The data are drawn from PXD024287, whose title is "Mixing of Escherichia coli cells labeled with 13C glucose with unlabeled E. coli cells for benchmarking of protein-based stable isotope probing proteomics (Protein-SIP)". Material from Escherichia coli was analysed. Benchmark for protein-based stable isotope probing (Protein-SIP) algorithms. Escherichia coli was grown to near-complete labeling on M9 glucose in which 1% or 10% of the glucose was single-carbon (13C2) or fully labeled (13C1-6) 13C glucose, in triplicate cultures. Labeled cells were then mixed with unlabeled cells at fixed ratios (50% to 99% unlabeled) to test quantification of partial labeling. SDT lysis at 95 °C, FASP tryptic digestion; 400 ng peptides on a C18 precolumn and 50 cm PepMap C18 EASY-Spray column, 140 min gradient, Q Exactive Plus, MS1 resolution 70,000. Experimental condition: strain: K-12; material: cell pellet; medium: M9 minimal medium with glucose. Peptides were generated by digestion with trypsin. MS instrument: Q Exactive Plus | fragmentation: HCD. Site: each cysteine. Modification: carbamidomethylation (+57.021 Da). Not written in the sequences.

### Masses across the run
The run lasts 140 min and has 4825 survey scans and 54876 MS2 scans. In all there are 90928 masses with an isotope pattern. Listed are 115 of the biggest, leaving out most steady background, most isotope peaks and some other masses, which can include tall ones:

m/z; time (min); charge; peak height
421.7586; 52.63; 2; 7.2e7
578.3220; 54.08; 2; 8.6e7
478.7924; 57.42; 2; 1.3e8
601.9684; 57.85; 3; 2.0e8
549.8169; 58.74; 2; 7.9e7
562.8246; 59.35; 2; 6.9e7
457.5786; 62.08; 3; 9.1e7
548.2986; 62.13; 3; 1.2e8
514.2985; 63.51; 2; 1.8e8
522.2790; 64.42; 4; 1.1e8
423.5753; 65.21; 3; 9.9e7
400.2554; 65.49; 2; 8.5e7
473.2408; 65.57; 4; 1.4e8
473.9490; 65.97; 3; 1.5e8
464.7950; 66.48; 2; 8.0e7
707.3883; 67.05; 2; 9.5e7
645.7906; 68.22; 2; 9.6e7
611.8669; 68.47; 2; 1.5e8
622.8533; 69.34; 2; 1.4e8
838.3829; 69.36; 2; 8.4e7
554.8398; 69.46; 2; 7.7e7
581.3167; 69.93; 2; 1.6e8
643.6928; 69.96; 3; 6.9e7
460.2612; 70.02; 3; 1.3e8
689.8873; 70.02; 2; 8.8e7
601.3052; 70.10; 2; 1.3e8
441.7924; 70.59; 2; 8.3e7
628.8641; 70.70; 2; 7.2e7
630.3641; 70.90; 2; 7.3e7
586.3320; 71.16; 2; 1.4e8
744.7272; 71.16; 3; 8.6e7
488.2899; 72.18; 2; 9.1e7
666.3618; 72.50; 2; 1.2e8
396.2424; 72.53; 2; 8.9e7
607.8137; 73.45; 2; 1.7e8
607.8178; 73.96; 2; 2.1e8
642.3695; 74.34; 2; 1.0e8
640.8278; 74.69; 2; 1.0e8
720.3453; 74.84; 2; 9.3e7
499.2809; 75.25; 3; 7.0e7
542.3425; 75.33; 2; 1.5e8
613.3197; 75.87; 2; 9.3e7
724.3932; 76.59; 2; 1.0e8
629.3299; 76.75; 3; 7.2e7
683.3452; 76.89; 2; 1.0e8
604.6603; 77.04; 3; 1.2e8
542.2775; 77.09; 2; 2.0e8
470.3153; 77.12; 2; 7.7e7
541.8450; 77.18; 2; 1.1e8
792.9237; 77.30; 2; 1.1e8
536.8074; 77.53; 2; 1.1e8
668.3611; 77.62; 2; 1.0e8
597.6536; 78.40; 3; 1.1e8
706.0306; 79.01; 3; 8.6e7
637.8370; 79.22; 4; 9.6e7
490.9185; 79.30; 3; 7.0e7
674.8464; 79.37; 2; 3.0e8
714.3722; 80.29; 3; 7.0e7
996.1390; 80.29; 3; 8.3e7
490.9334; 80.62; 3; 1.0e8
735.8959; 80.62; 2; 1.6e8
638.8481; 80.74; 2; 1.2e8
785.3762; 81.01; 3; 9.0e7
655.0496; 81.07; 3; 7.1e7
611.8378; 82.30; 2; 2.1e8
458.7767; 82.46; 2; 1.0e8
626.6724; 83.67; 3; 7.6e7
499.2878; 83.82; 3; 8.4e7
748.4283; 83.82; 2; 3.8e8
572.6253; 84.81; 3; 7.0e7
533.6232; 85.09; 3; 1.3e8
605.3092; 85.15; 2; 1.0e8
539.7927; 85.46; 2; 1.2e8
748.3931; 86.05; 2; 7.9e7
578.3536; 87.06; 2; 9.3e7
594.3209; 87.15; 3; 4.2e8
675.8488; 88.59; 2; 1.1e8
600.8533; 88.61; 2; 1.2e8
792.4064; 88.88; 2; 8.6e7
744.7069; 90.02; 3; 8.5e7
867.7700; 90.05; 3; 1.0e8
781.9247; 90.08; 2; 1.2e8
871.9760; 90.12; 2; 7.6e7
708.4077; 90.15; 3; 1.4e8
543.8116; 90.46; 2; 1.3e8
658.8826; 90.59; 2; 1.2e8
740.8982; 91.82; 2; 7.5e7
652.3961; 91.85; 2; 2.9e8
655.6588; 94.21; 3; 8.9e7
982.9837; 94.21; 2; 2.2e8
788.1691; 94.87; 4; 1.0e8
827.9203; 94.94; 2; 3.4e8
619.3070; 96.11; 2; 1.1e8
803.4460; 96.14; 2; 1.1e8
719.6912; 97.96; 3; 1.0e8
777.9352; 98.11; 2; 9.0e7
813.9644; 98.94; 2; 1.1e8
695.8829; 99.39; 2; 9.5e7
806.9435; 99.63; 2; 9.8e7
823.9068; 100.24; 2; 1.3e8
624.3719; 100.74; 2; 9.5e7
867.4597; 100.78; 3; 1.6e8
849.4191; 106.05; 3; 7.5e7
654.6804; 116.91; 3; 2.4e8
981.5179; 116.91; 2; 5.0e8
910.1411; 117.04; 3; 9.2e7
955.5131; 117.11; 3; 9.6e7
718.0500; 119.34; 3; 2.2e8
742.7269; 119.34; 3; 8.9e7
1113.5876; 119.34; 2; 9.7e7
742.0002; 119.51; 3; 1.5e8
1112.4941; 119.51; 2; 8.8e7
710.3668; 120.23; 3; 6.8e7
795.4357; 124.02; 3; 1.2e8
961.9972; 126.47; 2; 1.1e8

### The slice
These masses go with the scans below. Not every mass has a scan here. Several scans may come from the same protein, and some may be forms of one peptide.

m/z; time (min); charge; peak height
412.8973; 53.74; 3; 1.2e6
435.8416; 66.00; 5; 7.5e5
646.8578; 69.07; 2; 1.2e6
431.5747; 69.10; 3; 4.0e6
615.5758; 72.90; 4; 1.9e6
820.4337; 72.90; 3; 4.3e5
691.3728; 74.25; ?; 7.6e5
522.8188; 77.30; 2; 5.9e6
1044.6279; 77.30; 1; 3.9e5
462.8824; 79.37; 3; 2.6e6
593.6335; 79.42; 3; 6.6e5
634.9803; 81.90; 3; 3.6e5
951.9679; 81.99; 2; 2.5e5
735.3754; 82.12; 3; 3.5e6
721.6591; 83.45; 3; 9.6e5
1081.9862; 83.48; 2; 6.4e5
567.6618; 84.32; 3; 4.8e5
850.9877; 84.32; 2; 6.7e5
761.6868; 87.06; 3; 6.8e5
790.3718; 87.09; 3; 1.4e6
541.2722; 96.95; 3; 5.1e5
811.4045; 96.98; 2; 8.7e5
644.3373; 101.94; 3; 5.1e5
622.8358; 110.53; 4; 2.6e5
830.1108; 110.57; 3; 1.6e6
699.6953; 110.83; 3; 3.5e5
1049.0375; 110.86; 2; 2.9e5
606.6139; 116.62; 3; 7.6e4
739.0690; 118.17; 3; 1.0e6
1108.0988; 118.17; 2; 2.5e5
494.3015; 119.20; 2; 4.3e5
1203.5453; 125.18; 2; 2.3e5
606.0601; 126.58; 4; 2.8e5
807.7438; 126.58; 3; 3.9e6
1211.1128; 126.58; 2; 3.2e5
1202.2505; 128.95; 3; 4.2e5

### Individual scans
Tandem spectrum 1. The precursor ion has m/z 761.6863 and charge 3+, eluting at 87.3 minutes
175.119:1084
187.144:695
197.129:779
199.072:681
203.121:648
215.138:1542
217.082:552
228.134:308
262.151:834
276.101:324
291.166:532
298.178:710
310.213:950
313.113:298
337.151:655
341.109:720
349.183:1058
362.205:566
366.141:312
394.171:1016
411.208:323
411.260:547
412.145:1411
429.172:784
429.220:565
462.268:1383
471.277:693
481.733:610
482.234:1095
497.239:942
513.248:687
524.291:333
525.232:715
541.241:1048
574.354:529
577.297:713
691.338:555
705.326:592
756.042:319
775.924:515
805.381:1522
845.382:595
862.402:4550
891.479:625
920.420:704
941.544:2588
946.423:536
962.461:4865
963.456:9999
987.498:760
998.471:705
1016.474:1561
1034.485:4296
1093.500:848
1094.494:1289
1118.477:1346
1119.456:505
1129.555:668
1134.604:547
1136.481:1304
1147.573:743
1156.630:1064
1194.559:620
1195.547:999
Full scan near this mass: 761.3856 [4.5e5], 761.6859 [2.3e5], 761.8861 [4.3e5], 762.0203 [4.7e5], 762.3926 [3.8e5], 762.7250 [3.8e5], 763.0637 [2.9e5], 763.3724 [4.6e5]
Peak identities: y1 175.119, internal-SE-H2O 199.072, internal-SE 217.082, y2 262.151, b4-NH3 341.109, y3 349.183, b5-NH3 412.145, b5 429.172, y4 462.268, y9++ 482.234, b6-NH3 525.232, y5 577.297, y6 691.338, b7 705.326, y7 805.381, y8-NH3 845.382, y8 862.402, b10 920.420, y9-NH3 946.423, y9 963.456, y10-H2O 1016.474, y10 1034.485, b12-H2O 1118.477, b12-NH3 1119.456, y11-H2O 1129.555, b12 1136.481, y11 1147.573
Rank 1: N(+0.98)GANAIYSGASEIATGNNDLSSR (confidence 55%); else NGAN(+0.98)AIYSGASEIATGNNDLSSR (confidence 30%)
Same sequence; the site is what is uncertain.

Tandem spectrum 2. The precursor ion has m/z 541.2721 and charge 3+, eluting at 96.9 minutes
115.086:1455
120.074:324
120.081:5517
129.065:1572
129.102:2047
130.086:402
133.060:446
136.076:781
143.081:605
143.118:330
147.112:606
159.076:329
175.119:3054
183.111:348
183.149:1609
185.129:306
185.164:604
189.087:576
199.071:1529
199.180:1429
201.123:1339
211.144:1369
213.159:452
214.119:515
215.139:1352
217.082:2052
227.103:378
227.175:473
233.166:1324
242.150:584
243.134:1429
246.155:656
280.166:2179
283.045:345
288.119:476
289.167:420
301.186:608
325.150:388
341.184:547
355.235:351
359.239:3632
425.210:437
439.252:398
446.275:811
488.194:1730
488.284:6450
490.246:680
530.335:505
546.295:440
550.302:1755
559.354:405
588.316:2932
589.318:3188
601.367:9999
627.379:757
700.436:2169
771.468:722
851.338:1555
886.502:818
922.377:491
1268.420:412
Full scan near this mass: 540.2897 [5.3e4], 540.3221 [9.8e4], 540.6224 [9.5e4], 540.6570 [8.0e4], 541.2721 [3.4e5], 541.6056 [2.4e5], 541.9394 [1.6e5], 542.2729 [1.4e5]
Peak identities: a2 115.086, imm F 120.081, b2 143.081, y1 175.119, internal-IA 185.129, internal-VL-CO 185.164, internal-TD-CO 189.087, internal-TD-H2O 199.071, internal-VL 213.159, internal-LE-CO 215.139, internal-TD 217.082, internal-LE 243.134, y2 246.155, internal-TDA 288.119, y5++ 301.186, y3 359.239, b5 488.194, y4 488.284, y5 601.367, y6 700.436, y7 771.468, b8 851.338, y8 886.502, b9 922.377
Rank 1: AACNAFTDAVLEIAR (confidence 99%)

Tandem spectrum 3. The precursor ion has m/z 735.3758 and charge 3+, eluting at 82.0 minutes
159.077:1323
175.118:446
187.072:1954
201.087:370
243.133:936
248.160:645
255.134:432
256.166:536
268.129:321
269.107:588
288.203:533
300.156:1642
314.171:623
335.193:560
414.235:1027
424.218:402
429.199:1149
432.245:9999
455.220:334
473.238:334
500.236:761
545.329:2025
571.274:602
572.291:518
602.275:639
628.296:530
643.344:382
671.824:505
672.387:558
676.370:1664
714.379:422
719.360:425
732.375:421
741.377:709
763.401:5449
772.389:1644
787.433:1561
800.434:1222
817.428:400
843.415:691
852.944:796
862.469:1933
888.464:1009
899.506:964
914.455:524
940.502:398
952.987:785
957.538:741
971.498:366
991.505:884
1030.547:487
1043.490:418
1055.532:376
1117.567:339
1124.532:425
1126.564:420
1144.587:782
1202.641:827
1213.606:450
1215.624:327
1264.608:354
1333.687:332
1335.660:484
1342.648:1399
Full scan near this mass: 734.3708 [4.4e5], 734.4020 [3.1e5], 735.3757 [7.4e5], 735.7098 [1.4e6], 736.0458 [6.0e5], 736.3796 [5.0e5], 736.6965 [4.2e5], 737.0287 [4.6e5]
Peak identities: a2 159.077, b2 187.072, internal-EA 201.087, internal-LE 243.133, y2 248.160, b3 300.156, internal-ALE 314.171, y3 335.193, y4-H2O 414.235, b4 429.199, y4 432.245, b5 500.236, y5 545.329, b6 571.274, b7 628.296, b14++ 671.824, y6 676.370, y14++ 732.375, b8 741.377, y7 763.401, y16++ 817.428, y17++ 852.944, y8 862.469, y18++ 888.464, b10 940.502, y19++ 952.987, y9 991.505, b11 1055.532, b13 1213.606, y12 1264.608, b14 1342.648
Rank 1: DALEAAGLKADSAEVSMIPSTK (confidence 99%)

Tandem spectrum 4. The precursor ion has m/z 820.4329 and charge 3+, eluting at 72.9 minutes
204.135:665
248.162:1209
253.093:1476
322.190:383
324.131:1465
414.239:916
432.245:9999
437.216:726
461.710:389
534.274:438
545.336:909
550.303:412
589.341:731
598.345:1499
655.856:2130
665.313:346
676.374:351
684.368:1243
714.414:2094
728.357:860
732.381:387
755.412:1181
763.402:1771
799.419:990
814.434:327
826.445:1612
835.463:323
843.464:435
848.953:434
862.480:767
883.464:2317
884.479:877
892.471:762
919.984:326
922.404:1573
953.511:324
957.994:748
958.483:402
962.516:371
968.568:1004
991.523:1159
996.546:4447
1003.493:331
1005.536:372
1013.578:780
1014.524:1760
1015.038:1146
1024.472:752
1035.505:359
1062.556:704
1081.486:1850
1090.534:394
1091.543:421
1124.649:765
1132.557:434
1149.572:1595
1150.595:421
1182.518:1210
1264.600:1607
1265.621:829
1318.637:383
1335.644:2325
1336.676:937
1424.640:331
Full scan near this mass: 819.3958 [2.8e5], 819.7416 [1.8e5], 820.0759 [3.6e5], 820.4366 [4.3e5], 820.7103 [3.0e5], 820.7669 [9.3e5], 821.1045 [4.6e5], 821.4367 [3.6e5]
Compared with scan 3, the neutral mass is about 255.17 Da heavier. Shared peaks include scan 3's y4, y5, y6, y7, y8, y9, y12 and y14++. Shifted by that mass: scan 3's b4 to 684.368 (b6 here), b5 to 755.412 (b7 here), b6 to 826.445 (b8 here), b7 to 883.464 (b9 here), b8 to 996.546 (b10 here).
Peak identities: y2 248.162, y4-H2O 414.239, y4 432.245, y5 545.336, b12-H2O++ 589.341, b12++ 598.345, b13++ 655.856, y6 676.374, b6 684.368, y14++ 732.381, b7 755.412, y7 763.402, b16++ 799.419, precursor-H2O+++ 814.434, b8 826.445, b17++ 848.953, y8 862.480, b9 883.464, b18++ 892.471, b19++ 957.994, y9 991.523, b10 996.546, b20-H2O++ 1005.536, b20++ 1014.524, y10 1062.556, b11 1124.649, y11-NH3 1132.557, y11 1149.572, y12 1264.600, y13-NH3 1318.637, y13 1335.644
Rank 1: VRDALEAAGLKADSAEVSMIPSTK (confidence 99%)
Looks chimeric with: IAHDISSYSFVAMAK/2 at m/z 820.41, with b3 322.190, b4 437.216, b5 550.303, y9 1003.493, y10 1090.534

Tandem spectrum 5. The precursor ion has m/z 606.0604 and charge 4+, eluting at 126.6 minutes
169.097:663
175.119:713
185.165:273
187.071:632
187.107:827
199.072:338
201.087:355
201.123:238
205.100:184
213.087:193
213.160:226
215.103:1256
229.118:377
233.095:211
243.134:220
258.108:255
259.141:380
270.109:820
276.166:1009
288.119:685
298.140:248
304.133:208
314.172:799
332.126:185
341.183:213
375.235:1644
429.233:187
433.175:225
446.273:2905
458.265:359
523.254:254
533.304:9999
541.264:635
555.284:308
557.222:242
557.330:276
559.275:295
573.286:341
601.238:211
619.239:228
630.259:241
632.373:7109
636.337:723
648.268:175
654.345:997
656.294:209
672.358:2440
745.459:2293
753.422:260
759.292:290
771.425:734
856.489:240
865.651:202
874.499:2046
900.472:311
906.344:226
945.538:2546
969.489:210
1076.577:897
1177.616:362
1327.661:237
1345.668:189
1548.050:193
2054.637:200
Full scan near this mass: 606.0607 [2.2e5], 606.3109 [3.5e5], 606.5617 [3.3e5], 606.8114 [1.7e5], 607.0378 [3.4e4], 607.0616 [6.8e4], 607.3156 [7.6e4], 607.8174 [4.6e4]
Peak identities: y1 175.119, internal-LV-CO 185.165, internal-GE 187.071, a2 187.107, internal-AE 201.087, internal-VT 201.123, internal-TM-CO 205.100, internal-LV 213.160, b2 215.103, internal-VE 229.118, internal-TM 233.095, internal-EI 243.134, internal-AGE 258.108, y2-NH3 259.141, internal-ESA-H2O 270.109, y2 276.166, internal-ESA 288.119, internal-TMA 304.133, b3 314.172, internal-MAE 332.126, y3 375.235, internal-LVES 429.233, internal-ETMA 433.175, y4 446.273, y5 533.304, b6-H2O 541.264, b6 559.275, y6 632.373, b7-H2O 654.345, b7 672.358, y7 745.459, b8-H2O 753.422, b8 771.425, y8-H2O 856.489, y8 874.499, b9 900.472, y9 945.538, b10-H2O 969.489, y10 1076.577, y11 1177.616
Rank 1: VDVGSTLVESAGETMAEIVSAVTR (confidence 99%)

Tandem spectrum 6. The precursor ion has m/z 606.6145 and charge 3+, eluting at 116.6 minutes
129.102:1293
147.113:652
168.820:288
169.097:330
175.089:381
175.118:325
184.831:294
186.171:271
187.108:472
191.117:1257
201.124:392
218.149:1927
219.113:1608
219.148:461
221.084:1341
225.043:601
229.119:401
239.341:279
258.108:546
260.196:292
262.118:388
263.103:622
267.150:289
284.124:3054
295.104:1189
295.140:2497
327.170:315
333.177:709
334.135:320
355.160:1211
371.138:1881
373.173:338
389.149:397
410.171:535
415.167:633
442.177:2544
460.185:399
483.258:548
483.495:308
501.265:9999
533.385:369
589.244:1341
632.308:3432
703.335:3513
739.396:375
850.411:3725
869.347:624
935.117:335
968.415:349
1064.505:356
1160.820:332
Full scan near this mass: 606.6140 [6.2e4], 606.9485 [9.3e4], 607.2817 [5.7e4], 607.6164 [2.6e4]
Peak identities: y1-H2O 129.102, y1 147.113, internal-PA 169.097, internal-AF-CO 191.117, y2-NH3 201.124, y2 218.149, internal-AF 219.113, b3 258.108, internal-FD 263.103, internal-PAD 284.124, y3 333.177, internal-PADA 355.160, b4-H2O 371.138, b4 389.149, internal-FFD 410.171, internal-MPAD 415.167, b5-H2O 442.177, b5 460.185, y5-H2O 483.258, y5 501.265, b6-H2O 589.244, y6 632.308, y7 703.335, y8 850.411, b8 869.347, b9 968.415, y10 1064.505
Rank 1: EGAMAFFDVFAMPADAK (confidence 99%)

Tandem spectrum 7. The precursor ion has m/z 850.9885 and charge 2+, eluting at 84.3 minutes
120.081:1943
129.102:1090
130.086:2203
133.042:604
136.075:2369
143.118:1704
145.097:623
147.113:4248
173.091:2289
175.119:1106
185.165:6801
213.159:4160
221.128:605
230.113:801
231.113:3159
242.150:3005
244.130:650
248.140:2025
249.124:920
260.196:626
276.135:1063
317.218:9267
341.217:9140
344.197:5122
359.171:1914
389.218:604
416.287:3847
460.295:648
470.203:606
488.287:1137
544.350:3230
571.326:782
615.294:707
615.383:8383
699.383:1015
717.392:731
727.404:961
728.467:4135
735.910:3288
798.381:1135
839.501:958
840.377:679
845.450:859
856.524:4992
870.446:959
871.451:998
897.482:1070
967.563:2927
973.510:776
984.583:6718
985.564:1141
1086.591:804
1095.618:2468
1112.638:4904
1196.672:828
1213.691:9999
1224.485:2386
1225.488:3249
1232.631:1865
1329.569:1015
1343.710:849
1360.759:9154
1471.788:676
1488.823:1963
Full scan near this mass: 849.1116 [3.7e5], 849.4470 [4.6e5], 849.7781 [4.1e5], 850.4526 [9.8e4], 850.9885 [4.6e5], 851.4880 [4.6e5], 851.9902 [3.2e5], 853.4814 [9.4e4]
Peak identities: imm F 120.081, y1-H2O 129.102, y1-NH3 130.086, y1 147.113, a2 185.165, b2 213.159, internal-FT-CO 221.128, internal-TQ 230.113, internal-FT-H2O 231.113, internal-LQ 242.150, internal-QF-CO 248.140, internal-FT 249.124, y2 260.196, internal-QF 276.135, y3 317.218, b3 341.217, internal-LQF 389.218, y4 416.287, a4 460.295, b4 488.287, y5 544.350, b5-H2O 571.326, y6 615.383, b6-H2O 699.383, b6 717.392, y7 728.467, y13-H2O++ 735.910, y8-NH3 839.501, b7 845.450, y8 856.524, y9-NH3 967.563, b8 973.510, y9 984.583, b9 1086.591, y10-NH3 1095.618, y10 1112.638, y11-NH3 1196.672, y11 1213.691, y12 1360.759, y13-NH3 1471.788, y13 1488.823
Rank 1: VLQFTQQQLAQVGIK (confidence 99%)

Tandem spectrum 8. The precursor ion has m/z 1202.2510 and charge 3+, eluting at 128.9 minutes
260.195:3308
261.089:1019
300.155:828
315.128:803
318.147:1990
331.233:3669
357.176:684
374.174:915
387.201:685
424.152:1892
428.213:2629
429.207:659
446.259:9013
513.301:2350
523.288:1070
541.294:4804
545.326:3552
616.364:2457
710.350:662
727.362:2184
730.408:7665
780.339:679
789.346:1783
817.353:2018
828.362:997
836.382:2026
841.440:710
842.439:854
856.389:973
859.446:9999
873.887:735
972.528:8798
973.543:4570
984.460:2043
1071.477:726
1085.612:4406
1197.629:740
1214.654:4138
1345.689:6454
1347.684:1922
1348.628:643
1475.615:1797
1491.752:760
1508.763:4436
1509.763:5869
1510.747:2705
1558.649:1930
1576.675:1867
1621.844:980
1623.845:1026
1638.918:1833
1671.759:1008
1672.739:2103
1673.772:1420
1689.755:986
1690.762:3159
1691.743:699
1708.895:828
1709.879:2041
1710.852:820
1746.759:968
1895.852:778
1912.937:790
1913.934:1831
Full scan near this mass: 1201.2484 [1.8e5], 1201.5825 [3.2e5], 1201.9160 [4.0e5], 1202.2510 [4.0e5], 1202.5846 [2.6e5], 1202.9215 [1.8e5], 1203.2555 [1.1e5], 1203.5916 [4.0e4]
Peak identities: y2 260.195, internal-ME 261.089, internal-GEL 300.155, b4 315.128, y3 331.233, internal-LEN 357.176, internal-MEL 374.174, internal-YME 424.152, b5 428.213, y4 446.259, a6 513.301, b6-H2O 523.288, b6 541.294, y5 545.326, y6 616.364, b8 727.362, y7 730.408, y8-H2O 841.440, y8-H2O isotope 842.439, b9 856.389, y8 859.446, y9 972.528, b10 984.460, b11 1071.477, y10 1085.612, y11-NH3 1197.629, y11 1214.654, y12 1345.689, b15 1475.615, y13-NH3 1491.752, y13 1508.763, y13 isotope 1509.763, b16-H2O 1558.649, b16 1576.675, y14 1621.844, b17-H2O 1671.759, b17-NH3 1672.739, b17 1689.755, b17 isotope 1690.762, y15 1708.895, b18 1746.759, y17 1912.937, y17 isotope 1913.934
Rank 1: GAGELLGEEQSGSMETIGFSLYMELLENAVDALK as its M+3 isotope (confidence 99%)

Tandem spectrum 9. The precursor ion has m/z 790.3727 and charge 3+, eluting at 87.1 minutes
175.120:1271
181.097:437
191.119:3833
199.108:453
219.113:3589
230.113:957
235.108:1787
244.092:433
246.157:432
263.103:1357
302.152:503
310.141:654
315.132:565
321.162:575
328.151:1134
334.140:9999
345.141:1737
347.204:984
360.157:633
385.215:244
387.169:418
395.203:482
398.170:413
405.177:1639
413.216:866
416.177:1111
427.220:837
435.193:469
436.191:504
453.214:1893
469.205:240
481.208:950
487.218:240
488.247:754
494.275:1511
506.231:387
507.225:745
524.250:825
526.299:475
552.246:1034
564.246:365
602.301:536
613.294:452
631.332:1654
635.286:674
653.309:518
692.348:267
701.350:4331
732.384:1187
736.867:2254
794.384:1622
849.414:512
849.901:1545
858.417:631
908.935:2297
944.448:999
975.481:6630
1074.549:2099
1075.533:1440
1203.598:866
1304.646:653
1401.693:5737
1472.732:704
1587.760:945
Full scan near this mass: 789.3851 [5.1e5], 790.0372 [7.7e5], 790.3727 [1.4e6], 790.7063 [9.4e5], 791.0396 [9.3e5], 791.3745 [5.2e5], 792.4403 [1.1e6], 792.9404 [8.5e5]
Peak identities: none
Rank 1: not identified

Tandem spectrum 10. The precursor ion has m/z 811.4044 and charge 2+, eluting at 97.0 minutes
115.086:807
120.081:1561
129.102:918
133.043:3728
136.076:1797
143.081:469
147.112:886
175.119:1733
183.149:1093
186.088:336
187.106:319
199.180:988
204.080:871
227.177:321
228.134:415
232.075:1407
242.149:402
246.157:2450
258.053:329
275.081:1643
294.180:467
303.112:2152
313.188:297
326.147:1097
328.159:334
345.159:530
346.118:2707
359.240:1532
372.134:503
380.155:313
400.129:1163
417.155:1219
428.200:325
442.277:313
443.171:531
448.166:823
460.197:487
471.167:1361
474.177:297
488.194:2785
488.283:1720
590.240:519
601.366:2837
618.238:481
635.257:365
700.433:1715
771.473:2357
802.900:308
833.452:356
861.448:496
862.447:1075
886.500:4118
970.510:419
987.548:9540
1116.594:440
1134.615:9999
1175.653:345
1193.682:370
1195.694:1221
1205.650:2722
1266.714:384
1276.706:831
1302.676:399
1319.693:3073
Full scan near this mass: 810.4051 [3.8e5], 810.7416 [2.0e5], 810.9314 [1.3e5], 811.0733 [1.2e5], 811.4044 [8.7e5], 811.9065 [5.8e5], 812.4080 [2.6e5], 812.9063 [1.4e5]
The same neutral mass as scan 2, at another charge and at about the same time. The peaks in common include that scan's y1, y2, y3, y4, y5, y6, y7 and y8.
Peak identities: a2 115.086, imm F 120.081, imm C(cam) 133.043, b2 143.081, y1 175.119, internal-NA 186.088, internal-AC-CO 204.080, internal-AC 232.075, y2 246.157, internal-CN 275.081, b3 303.112, internal-ACN 346.118, y3 359.240, b4-NH3 400.129, b4 417.155, a5 460.197, b5-NH3 471.167, b5 488.194, y4 488.283, y5 601.366, b6-NH3 618.238, b6 635.257, y6 700.433, y7 771.473, y8 886.500, y9 987.548, y10 1134.615, y11 1205.650, y12-NH3 1302.676, y12 1319.693
Rank 1: AACNAFTDAVLEIAR (confidence 99%)

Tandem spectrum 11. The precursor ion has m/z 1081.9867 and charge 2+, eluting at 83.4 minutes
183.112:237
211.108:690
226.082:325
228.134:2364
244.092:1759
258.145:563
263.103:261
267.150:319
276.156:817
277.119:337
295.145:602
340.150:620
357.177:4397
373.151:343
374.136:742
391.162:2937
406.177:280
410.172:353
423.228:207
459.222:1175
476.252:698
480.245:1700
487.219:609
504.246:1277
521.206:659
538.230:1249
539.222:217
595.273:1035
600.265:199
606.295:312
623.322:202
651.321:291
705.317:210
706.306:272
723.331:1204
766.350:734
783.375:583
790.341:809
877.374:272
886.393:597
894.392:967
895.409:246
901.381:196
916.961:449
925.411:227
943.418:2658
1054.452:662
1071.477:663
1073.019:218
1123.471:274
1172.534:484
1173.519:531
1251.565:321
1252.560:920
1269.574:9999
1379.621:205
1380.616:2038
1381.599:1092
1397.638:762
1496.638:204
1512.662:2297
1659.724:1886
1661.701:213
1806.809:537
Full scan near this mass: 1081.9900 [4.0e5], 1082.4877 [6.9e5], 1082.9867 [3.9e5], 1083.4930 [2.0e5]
Peak identities: b2-NH3 211.108, internal-NE-H2O 226.082, b2 228.134, internal-NE 244.092, y2-H2O 258.145, internal-FD 263.103, internal-FF-CO 267.150, y2 276.156, internal-EF 277.119, internal-FF 295.145, b3-NH3 340.150, b3 357.177, internal-NEF-H2O 373.151, internal-NEF 391.162, internal-FFD 410.172, y3 423.228, a4 476.252, y4 480.245, b4-NH3 487.219, b4 504.246, internal-NEFF 538.230, y5 595.273, a5 623.322, b5 651.321, y6-H2O 705.317, y6-NH3 706.306, y6 723.331, b6 766.350, b7-NH3 877.374, y7 886.393, b7 894.392, y8-H2O 925.411, y8 943.418, y9-NH3 1054.452, y9 1071.477, y10 1172.534, y11-H2O 1251.565, y11-NH3 1252.560, y11 1269.574, y12-H2O 1379.621, y12-NH3 1380.616, y12 1397.638, y13 1512.662, y14 1659.724, y15 1806.809
Rank 1: INEFFDQPTQGYQDGFEK (confidence 99%)

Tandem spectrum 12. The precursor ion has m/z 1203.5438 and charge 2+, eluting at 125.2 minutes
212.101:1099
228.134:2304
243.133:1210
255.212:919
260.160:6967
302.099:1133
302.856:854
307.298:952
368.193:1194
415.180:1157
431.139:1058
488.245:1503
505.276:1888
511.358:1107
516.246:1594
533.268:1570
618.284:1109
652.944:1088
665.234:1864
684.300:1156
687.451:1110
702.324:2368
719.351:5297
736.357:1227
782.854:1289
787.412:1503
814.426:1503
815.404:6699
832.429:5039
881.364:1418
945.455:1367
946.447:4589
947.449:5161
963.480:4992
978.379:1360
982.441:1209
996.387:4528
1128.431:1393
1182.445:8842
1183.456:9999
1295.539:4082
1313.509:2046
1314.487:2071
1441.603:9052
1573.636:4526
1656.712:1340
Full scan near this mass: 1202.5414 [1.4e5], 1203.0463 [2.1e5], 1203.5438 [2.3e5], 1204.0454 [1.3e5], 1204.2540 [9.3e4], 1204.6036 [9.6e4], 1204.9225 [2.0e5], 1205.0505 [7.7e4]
Peak identities: b2 228.134, y2-NH3 243.133, y2 260.160, internal-DAD 302.099, b4-H2O 368.193, internal-DADL 415.180, internal-EDAD 431.139, a5 505.276, b5-NH3 516.246, b5 533.268, b6-NH3 702.324, b6 719.351, b7-H2O 814.426, b7-NH3 815.404, b7 832.429, b8-H2O 945.455, b8-NH3 946.447, b8-NH3 isotope 947.449, b8 963.480, y13 1441.603
Rank 1: NLTGFWIMPDTGFSFEDADLQ as its M+2 isotope (confidence 90%)

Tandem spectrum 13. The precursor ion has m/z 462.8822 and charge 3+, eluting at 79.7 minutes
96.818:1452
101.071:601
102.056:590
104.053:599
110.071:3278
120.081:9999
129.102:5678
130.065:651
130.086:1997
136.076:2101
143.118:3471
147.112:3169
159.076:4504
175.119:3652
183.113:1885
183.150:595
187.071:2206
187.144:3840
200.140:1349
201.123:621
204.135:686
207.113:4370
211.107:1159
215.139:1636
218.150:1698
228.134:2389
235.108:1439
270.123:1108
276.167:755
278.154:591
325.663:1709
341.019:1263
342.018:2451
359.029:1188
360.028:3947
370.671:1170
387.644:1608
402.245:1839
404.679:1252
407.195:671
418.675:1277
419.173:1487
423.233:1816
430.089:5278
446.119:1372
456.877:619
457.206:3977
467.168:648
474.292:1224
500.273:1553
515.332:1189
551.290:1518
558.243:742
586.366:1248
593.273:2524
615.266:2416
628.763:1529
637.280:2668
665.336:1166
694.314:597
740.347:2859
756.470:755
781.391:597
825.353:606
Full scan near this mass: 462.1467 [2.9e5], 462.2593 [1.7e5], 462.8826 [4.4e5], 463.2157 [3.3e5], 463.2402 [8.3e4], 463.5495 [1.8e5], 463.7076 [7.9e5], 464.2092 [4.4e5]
Peak identities: none
Rank 1: not identified

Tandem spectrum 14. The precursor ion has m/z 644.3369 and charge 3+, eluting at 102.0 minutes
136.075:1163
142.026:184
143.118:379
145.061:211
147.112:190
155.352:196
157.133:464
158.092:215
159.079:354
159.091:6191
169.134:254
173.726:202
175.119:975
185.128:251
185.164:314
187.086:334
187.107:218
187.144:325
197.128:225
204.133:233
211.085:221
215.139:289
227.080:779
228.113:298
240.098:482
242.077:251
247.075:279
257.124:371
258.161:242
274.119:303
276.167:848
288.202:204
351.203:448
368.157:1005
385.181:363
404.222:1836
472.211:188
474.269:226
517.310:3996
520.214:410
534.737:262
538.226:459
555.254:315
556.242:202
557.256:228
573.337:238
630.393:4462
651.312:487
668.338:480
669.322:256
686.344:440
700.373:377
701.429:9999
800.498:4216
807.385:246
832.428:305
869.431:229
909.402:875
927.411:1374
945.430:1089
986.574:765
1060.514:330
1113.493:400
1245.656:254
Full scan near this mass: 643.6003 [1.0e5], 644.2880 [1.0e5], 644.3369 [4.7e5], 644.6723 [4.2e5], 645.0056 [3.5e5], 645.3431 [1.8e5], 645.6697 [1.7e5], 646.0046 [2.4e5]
Peak identities: internal-GS 145.061, internal-AL-CO 157.133, y1-NH3 158.092, imm W 159.091, y1 175.119, internal-AL 185.128, internal-TL-CO 187.144, internal-TL-H2O 197.128, internal-TL 215.139, b2-NH3 240.098, b2 257.124, internal-SW 274.119, y2 276.167, b3-NH3 368.157, b3 385.181, y3 404.222, b4 472.211, y4 517.310, b5-H2O 555.254, b5-NH3 556.242, y5 630.393, b6-H2O 668.338, b6-NH3 669.322, b6 686.344, y6 701.429, y7 800.498, b9-H2O 927.411, b9 945.430, y8 986.574, b10-H2O 1113.493, y11 1245.656
Rank 1: QQQSTLN(+0.98)GSWVALLQTR (confidence 90%)

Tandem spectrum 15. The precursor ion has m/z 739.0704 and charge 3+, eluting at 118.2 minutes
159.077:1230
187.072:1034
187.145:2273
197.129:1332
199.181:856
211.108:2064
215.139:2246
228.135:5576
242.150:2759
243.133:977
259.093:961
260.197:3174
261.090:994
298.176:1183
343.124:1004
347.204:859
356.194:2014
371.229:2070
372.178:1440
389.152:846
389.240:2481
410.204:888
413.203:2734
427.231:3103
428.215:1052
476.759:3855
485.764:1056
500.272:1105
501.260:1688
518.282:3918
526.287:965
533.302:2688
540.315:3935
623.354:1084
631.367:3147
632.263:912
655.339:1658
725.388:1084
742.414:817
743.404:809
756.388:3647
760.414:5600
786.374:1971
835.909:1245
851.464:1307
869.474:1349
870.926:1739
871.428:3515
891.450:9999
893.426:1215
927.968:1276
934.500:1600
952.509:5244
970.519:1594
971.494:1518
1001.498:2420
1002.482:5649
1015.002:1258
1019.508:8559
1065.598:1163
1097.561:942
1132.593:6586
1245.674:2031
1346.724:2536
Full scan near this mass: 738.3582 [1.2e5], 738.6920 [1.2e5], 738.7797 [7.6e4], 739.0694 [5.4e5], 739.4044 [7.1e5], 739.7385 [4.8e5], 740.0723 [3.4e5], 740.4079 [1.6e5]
Peak identities: internal-TI-CO 187.145, internal-TI-H2O 197.129, b2-NH3 211.108, internal-TI 215.139, b2 228.135, internal-LQ 242.150, internal-EI 243.133, internal-EE 259.093, y2 260.197, internal-ME 261.090, b3 356.194, y3-H2O 371.229, internal-EIE 372.178, internal-QME 389.152, y3 389.240, b4-NH3 410.204, b4 427.231, internal-QAID 428.215, y4-H2O 500.272, y4-NH3 501.260, y4 518.282, b5 540.315, y5 631.367, b6 655.339, b7 756.388, y6 760.414, b8-H2O 851.464, b8 869.474, y7 891.450, b9-H2O 952.509, b9 970.519, y8-H2O 1001.498, y8-NH3 1002.482, y8 1019.508, b10-H2O 1065.598, y9 1132.593, y10 1245.674, y11 1346.724
Rank 1: VQQAIDTITLLQMEIEELK (confidence 99%)

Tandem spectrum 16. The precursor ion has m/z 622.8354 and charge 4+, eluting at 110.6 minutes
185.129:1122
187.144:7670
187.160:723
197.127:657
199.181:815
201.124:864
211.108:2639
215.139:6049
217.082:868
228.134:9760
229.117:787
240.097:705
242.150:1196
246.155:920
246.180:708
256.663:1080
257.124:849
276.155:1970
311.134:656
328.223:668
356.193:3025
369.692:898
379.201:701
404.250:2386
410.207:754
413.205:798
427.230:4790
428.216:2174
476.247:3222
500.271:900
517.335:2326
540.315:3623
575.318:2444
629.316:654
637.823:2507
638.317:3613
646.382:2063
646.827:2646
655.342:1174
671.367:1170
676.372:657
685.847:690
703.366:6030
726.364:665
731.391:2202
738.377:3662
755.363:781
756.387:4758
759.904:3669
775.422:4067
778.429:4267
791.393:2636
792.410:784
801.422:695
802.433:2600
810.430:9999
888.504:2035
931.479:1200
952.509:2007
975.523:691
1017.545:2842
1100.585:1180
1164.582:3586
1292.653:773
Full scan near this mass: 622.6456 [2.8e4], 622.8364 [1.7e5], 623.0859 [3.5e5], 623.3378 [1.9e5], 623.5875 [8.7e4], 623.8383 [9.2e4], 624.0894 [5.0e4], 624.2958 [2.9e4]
Against scan 15, this peptide measures about 273.12 Da heavier. Shared peaks include scan 15's b2, b3, b4, b5, b6 and b7. Moved by the same mass: scan 15's y7 to 1164.582 (y9 here).
Peak identities: internal-AI 185.129, internal-TI-CO 187.144, internal-TI-H2O 197.127, internal-ID-CO 201.124, b2-NH3 211.108, internal-TI 215.139, internal-DT 217.082, b2 228.134, internal-ID 229.117, internal-LQ 242.150, internal-QQ 257.124, y2 276.155, internal-ITL 328.223, b3 356.193, y3 404.250, b4-NH3 410.207, b4 427.230, internal-QAID 428.216, y8-H2O++ 500.271, y4 517.335, b5 540.315, y10-H2O++ 637.823, b6-NH3 638.317, y5 646.382, y10++ 646.827, b6 655.342, y11-CH4SO++ 671.367, y11++ 703.366, b7-H2O 738.377, b7 756.387, y12++ 759.904, y6 775.422, y13-CH4SO++ 778.429, y13-H2O++ 801.422, y13++ 810.430, y7 888.504, b9-H2O 952.509, y8 1017.545, y9-CH4SO 1100.585, y9 1164.582
Rank 1: VQQAIDTITLLQM(+15.99)EIEELKEK (confidence 99%)

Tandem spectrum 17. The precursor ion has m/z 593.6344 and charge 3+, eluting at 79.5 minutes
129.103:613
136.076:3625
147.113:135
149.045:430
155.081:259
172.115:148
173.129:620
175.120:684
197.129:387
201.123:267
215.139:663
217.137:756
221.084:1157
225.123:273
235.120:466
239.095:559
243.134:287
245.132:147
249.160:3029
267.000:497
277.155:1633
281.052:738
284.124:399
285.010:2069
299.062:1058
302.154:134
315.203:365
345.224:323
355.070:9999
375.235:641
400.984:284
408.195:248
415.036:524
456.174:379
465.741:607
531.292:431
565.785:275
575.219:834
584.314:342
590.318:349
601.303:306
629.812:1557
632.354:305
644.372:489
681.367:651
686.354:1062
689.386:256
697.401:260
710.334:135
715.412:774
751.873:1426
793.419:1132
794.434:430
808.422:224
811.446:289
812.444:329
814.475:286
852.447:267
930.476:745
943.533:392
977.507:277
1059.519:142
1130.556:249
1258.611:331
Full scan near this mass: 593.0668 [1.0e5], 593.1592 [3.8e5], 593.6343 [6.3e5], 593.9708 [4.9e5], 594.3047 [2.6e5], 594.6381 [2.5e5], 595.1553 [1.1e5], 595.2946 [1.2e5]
Peak identities: imm Y 136.076, y1 175.120, a2 249.160, b2 277.155, internal-MIG 302.154, y3 375.235, b3 408.195, y8++ 465.741, y10++ 565.785, y11++ 601.303, y12++ 629.812, y13++ 686.354, y14++ 751.873, y7 793.419, y15++ 808.422, y8 930.476, y9 1059.519, y10 1130.556, y12 1258.611
Rank 1: YLMIGAAEHGFVDTVR (confidence 99%)
Looks chimeric with: ALRDQLNPGEYGLFLGTAHPAK/4 at m/z 592.82, with y1 147.113, y3 315.203, b5 584.314, y7 681.367, b6 697.401, b7 811.446

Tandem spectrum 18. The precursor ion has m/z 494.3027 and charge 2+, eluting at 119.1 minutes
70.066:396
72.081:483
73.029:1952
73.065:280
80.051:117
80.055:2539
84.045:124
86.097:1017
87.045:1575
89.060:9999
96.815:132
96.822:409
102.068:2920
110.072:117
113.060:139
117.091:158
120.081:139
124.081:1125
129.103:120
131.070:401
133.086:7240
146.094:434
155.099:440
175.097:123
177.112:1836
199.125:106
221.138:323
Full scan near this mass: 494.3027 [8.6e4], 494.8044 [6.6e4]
Peak identities: none
Rank 1: unassigned

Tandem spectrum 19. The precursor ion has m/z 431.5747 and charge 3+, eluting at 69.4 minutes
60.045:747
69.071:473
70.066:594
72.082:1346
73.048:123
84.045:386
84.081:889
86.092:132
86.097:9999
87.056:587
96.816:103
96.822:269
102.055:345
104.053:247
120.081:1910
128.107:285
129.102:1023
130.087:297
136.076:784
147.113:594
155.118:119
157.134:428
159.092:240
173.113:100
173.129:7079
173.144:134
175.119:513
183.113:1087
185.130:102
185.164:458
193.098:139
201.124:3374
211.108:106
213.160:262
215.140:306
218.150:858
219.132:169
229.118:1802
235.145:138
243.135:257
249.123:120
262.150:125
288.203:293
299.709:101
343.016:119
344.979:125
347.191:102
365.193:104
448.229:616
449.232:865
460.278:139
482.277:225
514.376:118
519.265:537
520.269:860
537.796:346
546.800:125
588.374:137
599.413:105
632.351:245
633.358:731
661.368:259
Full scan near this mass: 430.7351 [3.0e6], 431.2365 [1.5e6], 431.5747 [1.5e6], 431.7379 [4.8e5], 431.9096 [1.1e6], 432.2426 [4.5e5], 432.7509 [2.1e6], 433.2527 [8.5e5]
Peak identities: a1 60.045, imm V 72.082, imm E-H2O 84.045, imm K-NH3 84.081, imm L/I 86.097, imm E 102.055, imm F 120.081, y1-H2O 129.102, y1-NH3 130.087, y1 147.113, a2 173.129, b2-H2O 183.113, b2 201.124, internal-EV-H2O 211.108, internal-LE-CO 215.140, y2 218.150, internal-EV 229.118, internal-LE 243.135, y3 347.191, y4 460.278, y8++ 482.277, y9-H2O++ 537.796, y9++ 546.800, y5 588.374
Rank 1: SLEVFEKLEAK (confidence 99%)

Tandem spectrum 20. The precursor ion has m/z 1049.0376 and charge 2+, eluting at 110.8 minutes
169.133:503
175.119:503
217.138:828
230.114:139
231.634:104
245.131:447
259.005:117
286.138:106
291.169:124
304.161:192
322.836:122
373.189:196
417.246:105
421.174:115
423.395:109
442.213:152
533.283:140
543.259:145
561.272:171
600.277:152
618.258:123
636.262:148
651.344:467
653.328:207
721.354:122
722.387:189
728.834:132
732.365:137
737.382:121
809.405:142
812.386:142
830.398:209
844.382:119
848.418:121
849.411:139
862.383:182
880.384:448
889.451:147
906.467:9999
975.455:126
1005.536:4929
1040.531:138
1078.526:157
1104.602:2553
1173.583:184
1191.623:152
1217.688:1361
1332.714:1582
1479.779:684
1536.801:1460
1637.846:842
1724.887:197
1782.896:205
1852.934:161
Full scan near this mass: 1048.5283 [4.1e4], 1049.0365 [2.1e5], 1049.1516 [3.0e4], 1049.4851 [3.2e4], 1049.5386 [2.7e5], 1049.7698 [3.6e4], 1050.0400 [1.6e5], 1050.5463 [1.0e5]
Peak identities: y1 175.119, a2 217.138, b2 245.131, y2 304.161, b4 373.189, y3 417.246, internal-TGFD 421.174, b5-H2O 442.213, b6-H2O 543.259, b6 561.272, b7-H2O 600.277, y5 651.344, y6 722.387, y7 809.405, b9-H2O 862.383, b9 880.384, y8 906.467, b10-H2O 975.455, y9 1005.536, precursor-NH3++ 1040.531, y10 1104.602, b12-H2O 1173.583, y11 1217.688, y12 1332.714, y13 1479.779, y14 1536.801, y15 1637.846, y16 1724.887, y18 1852.934
Rank 1: LMAGSTGFDLVVPSASFLER (confidence 99%)

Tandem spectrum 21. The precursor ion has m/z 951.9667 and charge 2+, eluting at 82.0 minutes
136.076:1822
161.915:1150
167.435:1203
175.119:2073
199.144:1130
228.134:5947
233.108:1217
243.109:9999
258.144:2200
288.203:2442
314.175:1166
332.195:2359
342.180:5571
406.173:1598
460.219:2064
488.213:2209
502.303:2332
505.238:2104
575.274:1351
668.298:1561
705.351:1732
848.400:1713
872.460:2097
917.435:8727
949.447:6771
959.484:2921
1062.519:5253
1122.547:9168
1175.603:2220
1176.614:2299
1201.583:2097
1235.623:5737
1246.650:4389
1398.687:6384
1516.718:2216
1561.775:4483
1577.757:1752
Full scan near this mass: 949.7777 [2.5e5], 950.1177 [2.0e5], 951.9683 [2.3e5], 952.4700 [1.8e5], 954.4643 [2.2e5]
Peak identities: imm Y 136.076, b3 243.109, y2-NH3 258.144, b4 342.180, b5-NH3 488.213, y4 502.303, b5 505.238, b6 668.298, y8 959.484, y9 1122.547, y10 1235.623, y11 1398.687, y12 1561.775
Rank 1: GGQVYYLYNDVENIQK (confidence 90%)
Looks chimeric with: GAVVDNTALLTCLNEGQK/2 at m/z 951.98, with b3 228.134, y3 332.195, y7 848.400, y8 949.447, y11 1246.650

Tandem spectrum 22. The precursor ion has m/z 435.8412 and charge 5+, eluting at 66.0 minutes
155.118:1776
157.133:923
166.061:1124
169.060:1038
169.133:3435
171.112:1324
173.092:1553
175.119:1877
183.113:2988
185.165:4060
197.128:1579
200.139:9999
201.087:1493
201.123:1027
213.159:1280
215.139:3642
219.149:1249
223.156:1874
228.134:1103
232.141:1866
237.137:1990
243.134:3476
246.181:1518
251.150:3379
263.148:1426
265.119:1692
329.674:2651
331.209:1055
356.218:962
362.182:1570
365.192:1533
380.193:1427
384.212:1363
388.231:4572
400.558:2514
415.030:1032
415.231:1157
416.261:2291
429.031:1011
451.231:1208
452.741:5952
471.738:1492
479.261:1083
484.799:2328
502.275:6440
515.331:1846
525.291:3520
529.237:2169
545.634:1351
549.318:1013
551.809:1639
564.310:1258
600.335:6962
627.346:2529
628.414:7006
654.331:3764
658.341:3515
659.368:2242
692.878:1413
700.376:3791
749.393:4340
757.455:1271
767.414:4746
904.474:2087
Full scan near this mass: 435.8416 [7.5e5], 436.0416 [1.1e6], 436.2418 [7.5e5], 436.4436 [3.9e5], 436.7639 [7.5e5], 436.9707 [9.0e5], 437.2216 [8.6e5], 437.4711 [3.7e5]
Peak identities: internal-PV-CO 169.133, internal-IG 171.112, internal-AE-CO 173.092, y1 175.119, internal-PV 197.128, a2 200.139, internal-AE 201.087, internal-EL-CO 215.139, internal-LH-CO 223.156, b2 228.134, y2 232.141, internal-VH 237.137, internal-EL 243.134, internal-LH 251.150, y5++ 263.148, y3 331.209, internal-ELH-H2O 362.182, internal-ELH 380.193, y7++ 384.212, y4 388.231, y11+++ 400.558, internal-AELH 451.231, y8++ 452.741, internal-VHLE 479.261, y9++ 502.275, y5 525.291, y15+++ 545.634, y10++ 551.809, y11++ 600.335, y6 654.331, y13++ 692.878, y7 767.414, y8 904.474
Rank 1: NLAELHIGQPVVHLEHGVGR (confidence 99%)

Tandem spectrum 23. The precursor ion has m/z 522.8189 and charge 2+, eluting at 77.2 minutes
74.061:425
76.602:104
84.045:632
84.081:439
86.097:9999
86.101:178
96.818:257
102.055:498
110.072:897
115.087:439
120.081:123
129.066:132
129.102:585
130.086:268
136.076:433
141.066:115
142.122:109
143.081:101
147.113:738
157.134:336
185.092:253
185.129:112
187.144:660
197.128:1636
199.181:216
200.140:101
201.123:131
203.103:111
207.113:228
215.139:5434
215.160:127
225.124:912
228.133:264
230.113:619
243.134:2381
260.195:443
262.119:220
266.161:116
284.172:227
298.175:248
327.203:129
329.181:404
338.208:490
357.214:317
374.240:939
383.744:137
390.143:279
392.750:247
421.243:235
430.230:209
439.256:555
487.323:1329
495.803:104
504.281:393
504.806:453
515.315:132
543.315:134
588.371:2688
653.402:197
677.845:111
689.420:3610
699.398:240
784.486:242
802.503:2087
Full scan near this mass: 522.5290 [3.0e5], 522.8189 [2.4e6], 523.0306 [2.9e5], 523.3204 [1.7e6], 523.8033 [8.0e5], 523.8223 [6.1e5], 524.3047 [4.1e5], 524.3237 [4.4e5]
Peak identities: imm T 74.061, imm E-H2O 84.045, imm K-NH3 84.081, imm L/I 86.097, a1 102.055, y1-H2O 129.102, y1-NH3 130.086, y1 147.113, internal-TT-H2O 185.092, internal-LN-CO 200.140, internal-TT 203.103, a2 215.139, b2-H2O 225.124, internal-LN 228.133, b2 243.134, y2 260.195, internal-TLN 329.181, b3-H2O 338.208, y3-NH3 357.214, y3 374.240, y7-H2O++ 392.750, internal-TTLN 430.230, b4-H2O 439.256, y4 487.323, y5 588.371, y6 689.420, y7-H2O 784.486, y7 802.503
Rank 1: ELLTTLNLK (confidence 99%)

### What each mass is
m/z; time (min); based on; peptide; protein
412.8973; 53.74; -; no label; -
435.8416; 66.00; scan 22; NLAELHIGQPVVHLEHGVGR; mfd
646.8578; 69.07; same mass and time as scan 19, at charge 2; SLEVFEKLEAK; zapB
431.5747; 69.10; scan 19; SLEVFEKLEAK; zapB
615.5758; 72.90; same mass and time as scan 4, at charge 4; VRDALEAAGLKADSAEVSMIPSTK; yebC
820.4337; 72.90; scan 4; VRDALEAAGLKADSAEVSMIPSTK; yebC
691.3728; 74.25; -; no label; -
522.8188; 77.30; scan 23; ELLTTLNLK; crl
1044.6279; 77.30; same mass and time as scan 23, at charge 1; ELLTTLNLK; crl
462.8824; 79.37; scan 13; no label; -
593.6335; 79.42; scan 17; YLMIGAAEHGFVDTVR; mfd
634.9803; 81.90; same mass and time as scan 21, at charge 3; GGQVYYLYNDVENIQK; mfd
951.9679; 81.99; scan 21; GGQVYYLYNDVENIQK; mfd
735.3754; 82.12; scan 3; DALEAAGLKADSAEVSMIPSTK; yebC
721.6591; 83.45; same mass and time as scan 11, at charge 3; INEFFDQPTQGYQDGFEK; tsr
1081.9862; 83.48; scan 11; INEFFDQPTQGYQDGFEK; tsr
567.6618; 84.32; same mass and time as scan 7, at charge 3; VLQFTQQQLAQVGIK; gsiB
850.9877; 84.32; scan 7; VLQFTQQQLAQVGIK; gsiB
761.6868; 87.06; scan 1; N(+0.98)GANAIYSGASEIATGNNDLSSR (site uncertain); tsr
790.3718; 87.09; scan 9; no label; -
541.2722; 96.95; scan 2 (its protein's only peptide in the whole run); AACNAFTDAVLEIAR; eutL (rests on one peptide)
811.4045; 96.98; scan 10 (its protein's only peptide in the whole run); AACNAFTDAVLEIAR; eutL (rests on one peptide)
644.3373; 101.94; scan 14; QQQSTLN(+0.98)GSWVALLQTR; tsr
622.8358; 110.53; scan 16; VQQAIDTITLLQM(+15.99)EIEELKEK; zapB
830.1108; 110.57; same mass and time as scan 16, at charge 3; VQQAIDTITLLQM(+15.99)EIEELKEK; zapB
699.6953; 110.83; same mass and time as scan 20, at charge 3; LMAGSTGFDLVVPSASFLER; potF
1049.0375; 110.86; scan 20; LMAGSTGFDLVVPSASFLER; potF
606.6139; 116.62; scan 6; EGAMAFFDVFAMPADAK; potF
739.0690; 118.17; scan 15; VQQAIDTITLLQMEIEELK; zapB
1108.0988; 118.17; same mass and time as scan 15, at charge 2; VQQAIDTITLLQMEIEELK; zapB
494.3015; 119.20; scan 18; no label; -
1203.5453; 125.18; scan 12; NLTGFWIMPDTGFSFEDADLQ as its M+2 isotope; gsiB
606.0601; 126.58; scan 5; VDVGSTLVESAGETMAEIVSAVTR; tsr
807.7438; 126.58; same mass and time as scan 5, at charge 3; VDVGSTLVESAGETMAEIVSAVTR; tsr
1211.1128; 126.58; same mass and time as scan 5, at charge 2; VDVGSTLVESAGETMAEIVSAVTR; tsr
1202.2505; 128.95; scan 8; GAGELLGEEQSGSMETIGFSLYMELLENAVDALK as its M+3 isotope; mfd

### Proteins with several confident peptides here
- Scans 1, 5, 11 and 14: 4 peptides of Methyl-accepting chemotaxis protein I (tsr, P02942). These scans cover residues 48-64, 148-165, 272-294 and 428-451 of its 551 residues.
- Scans 3 and 4: 2 peptides of Probable transcriptional regulatory protein YebC (yebC, P67176). These scans cover residues 182-205 of its 246 residues.
- Scans 6 and 20: 2 peptides of Putrescine-binding periplasmic protein PotF (potF, P31133). These scans cover residues 72-91 and 271-287 of its 370 residues.
- Scans 7 and 12: 2 peptides of Glutathione-binding protein GsiB (gsiB, Q8X6V9). These scans cover residues 363-377 and 492-512 of its 512 residues.
- Scans 8, 17, 21 and 22: 4 peptides of Transcription-repair-coupling factor (mfd, P30958). These scans cover residues 424-439, 473-492, 809-824 and 954-987 of its 1148 residues.
- Scans 15, 16 and 19: 3 peptides of Cell division protein ZapB (zapB, P0AF38). These scans cover residues 4-35 of its 81 residues.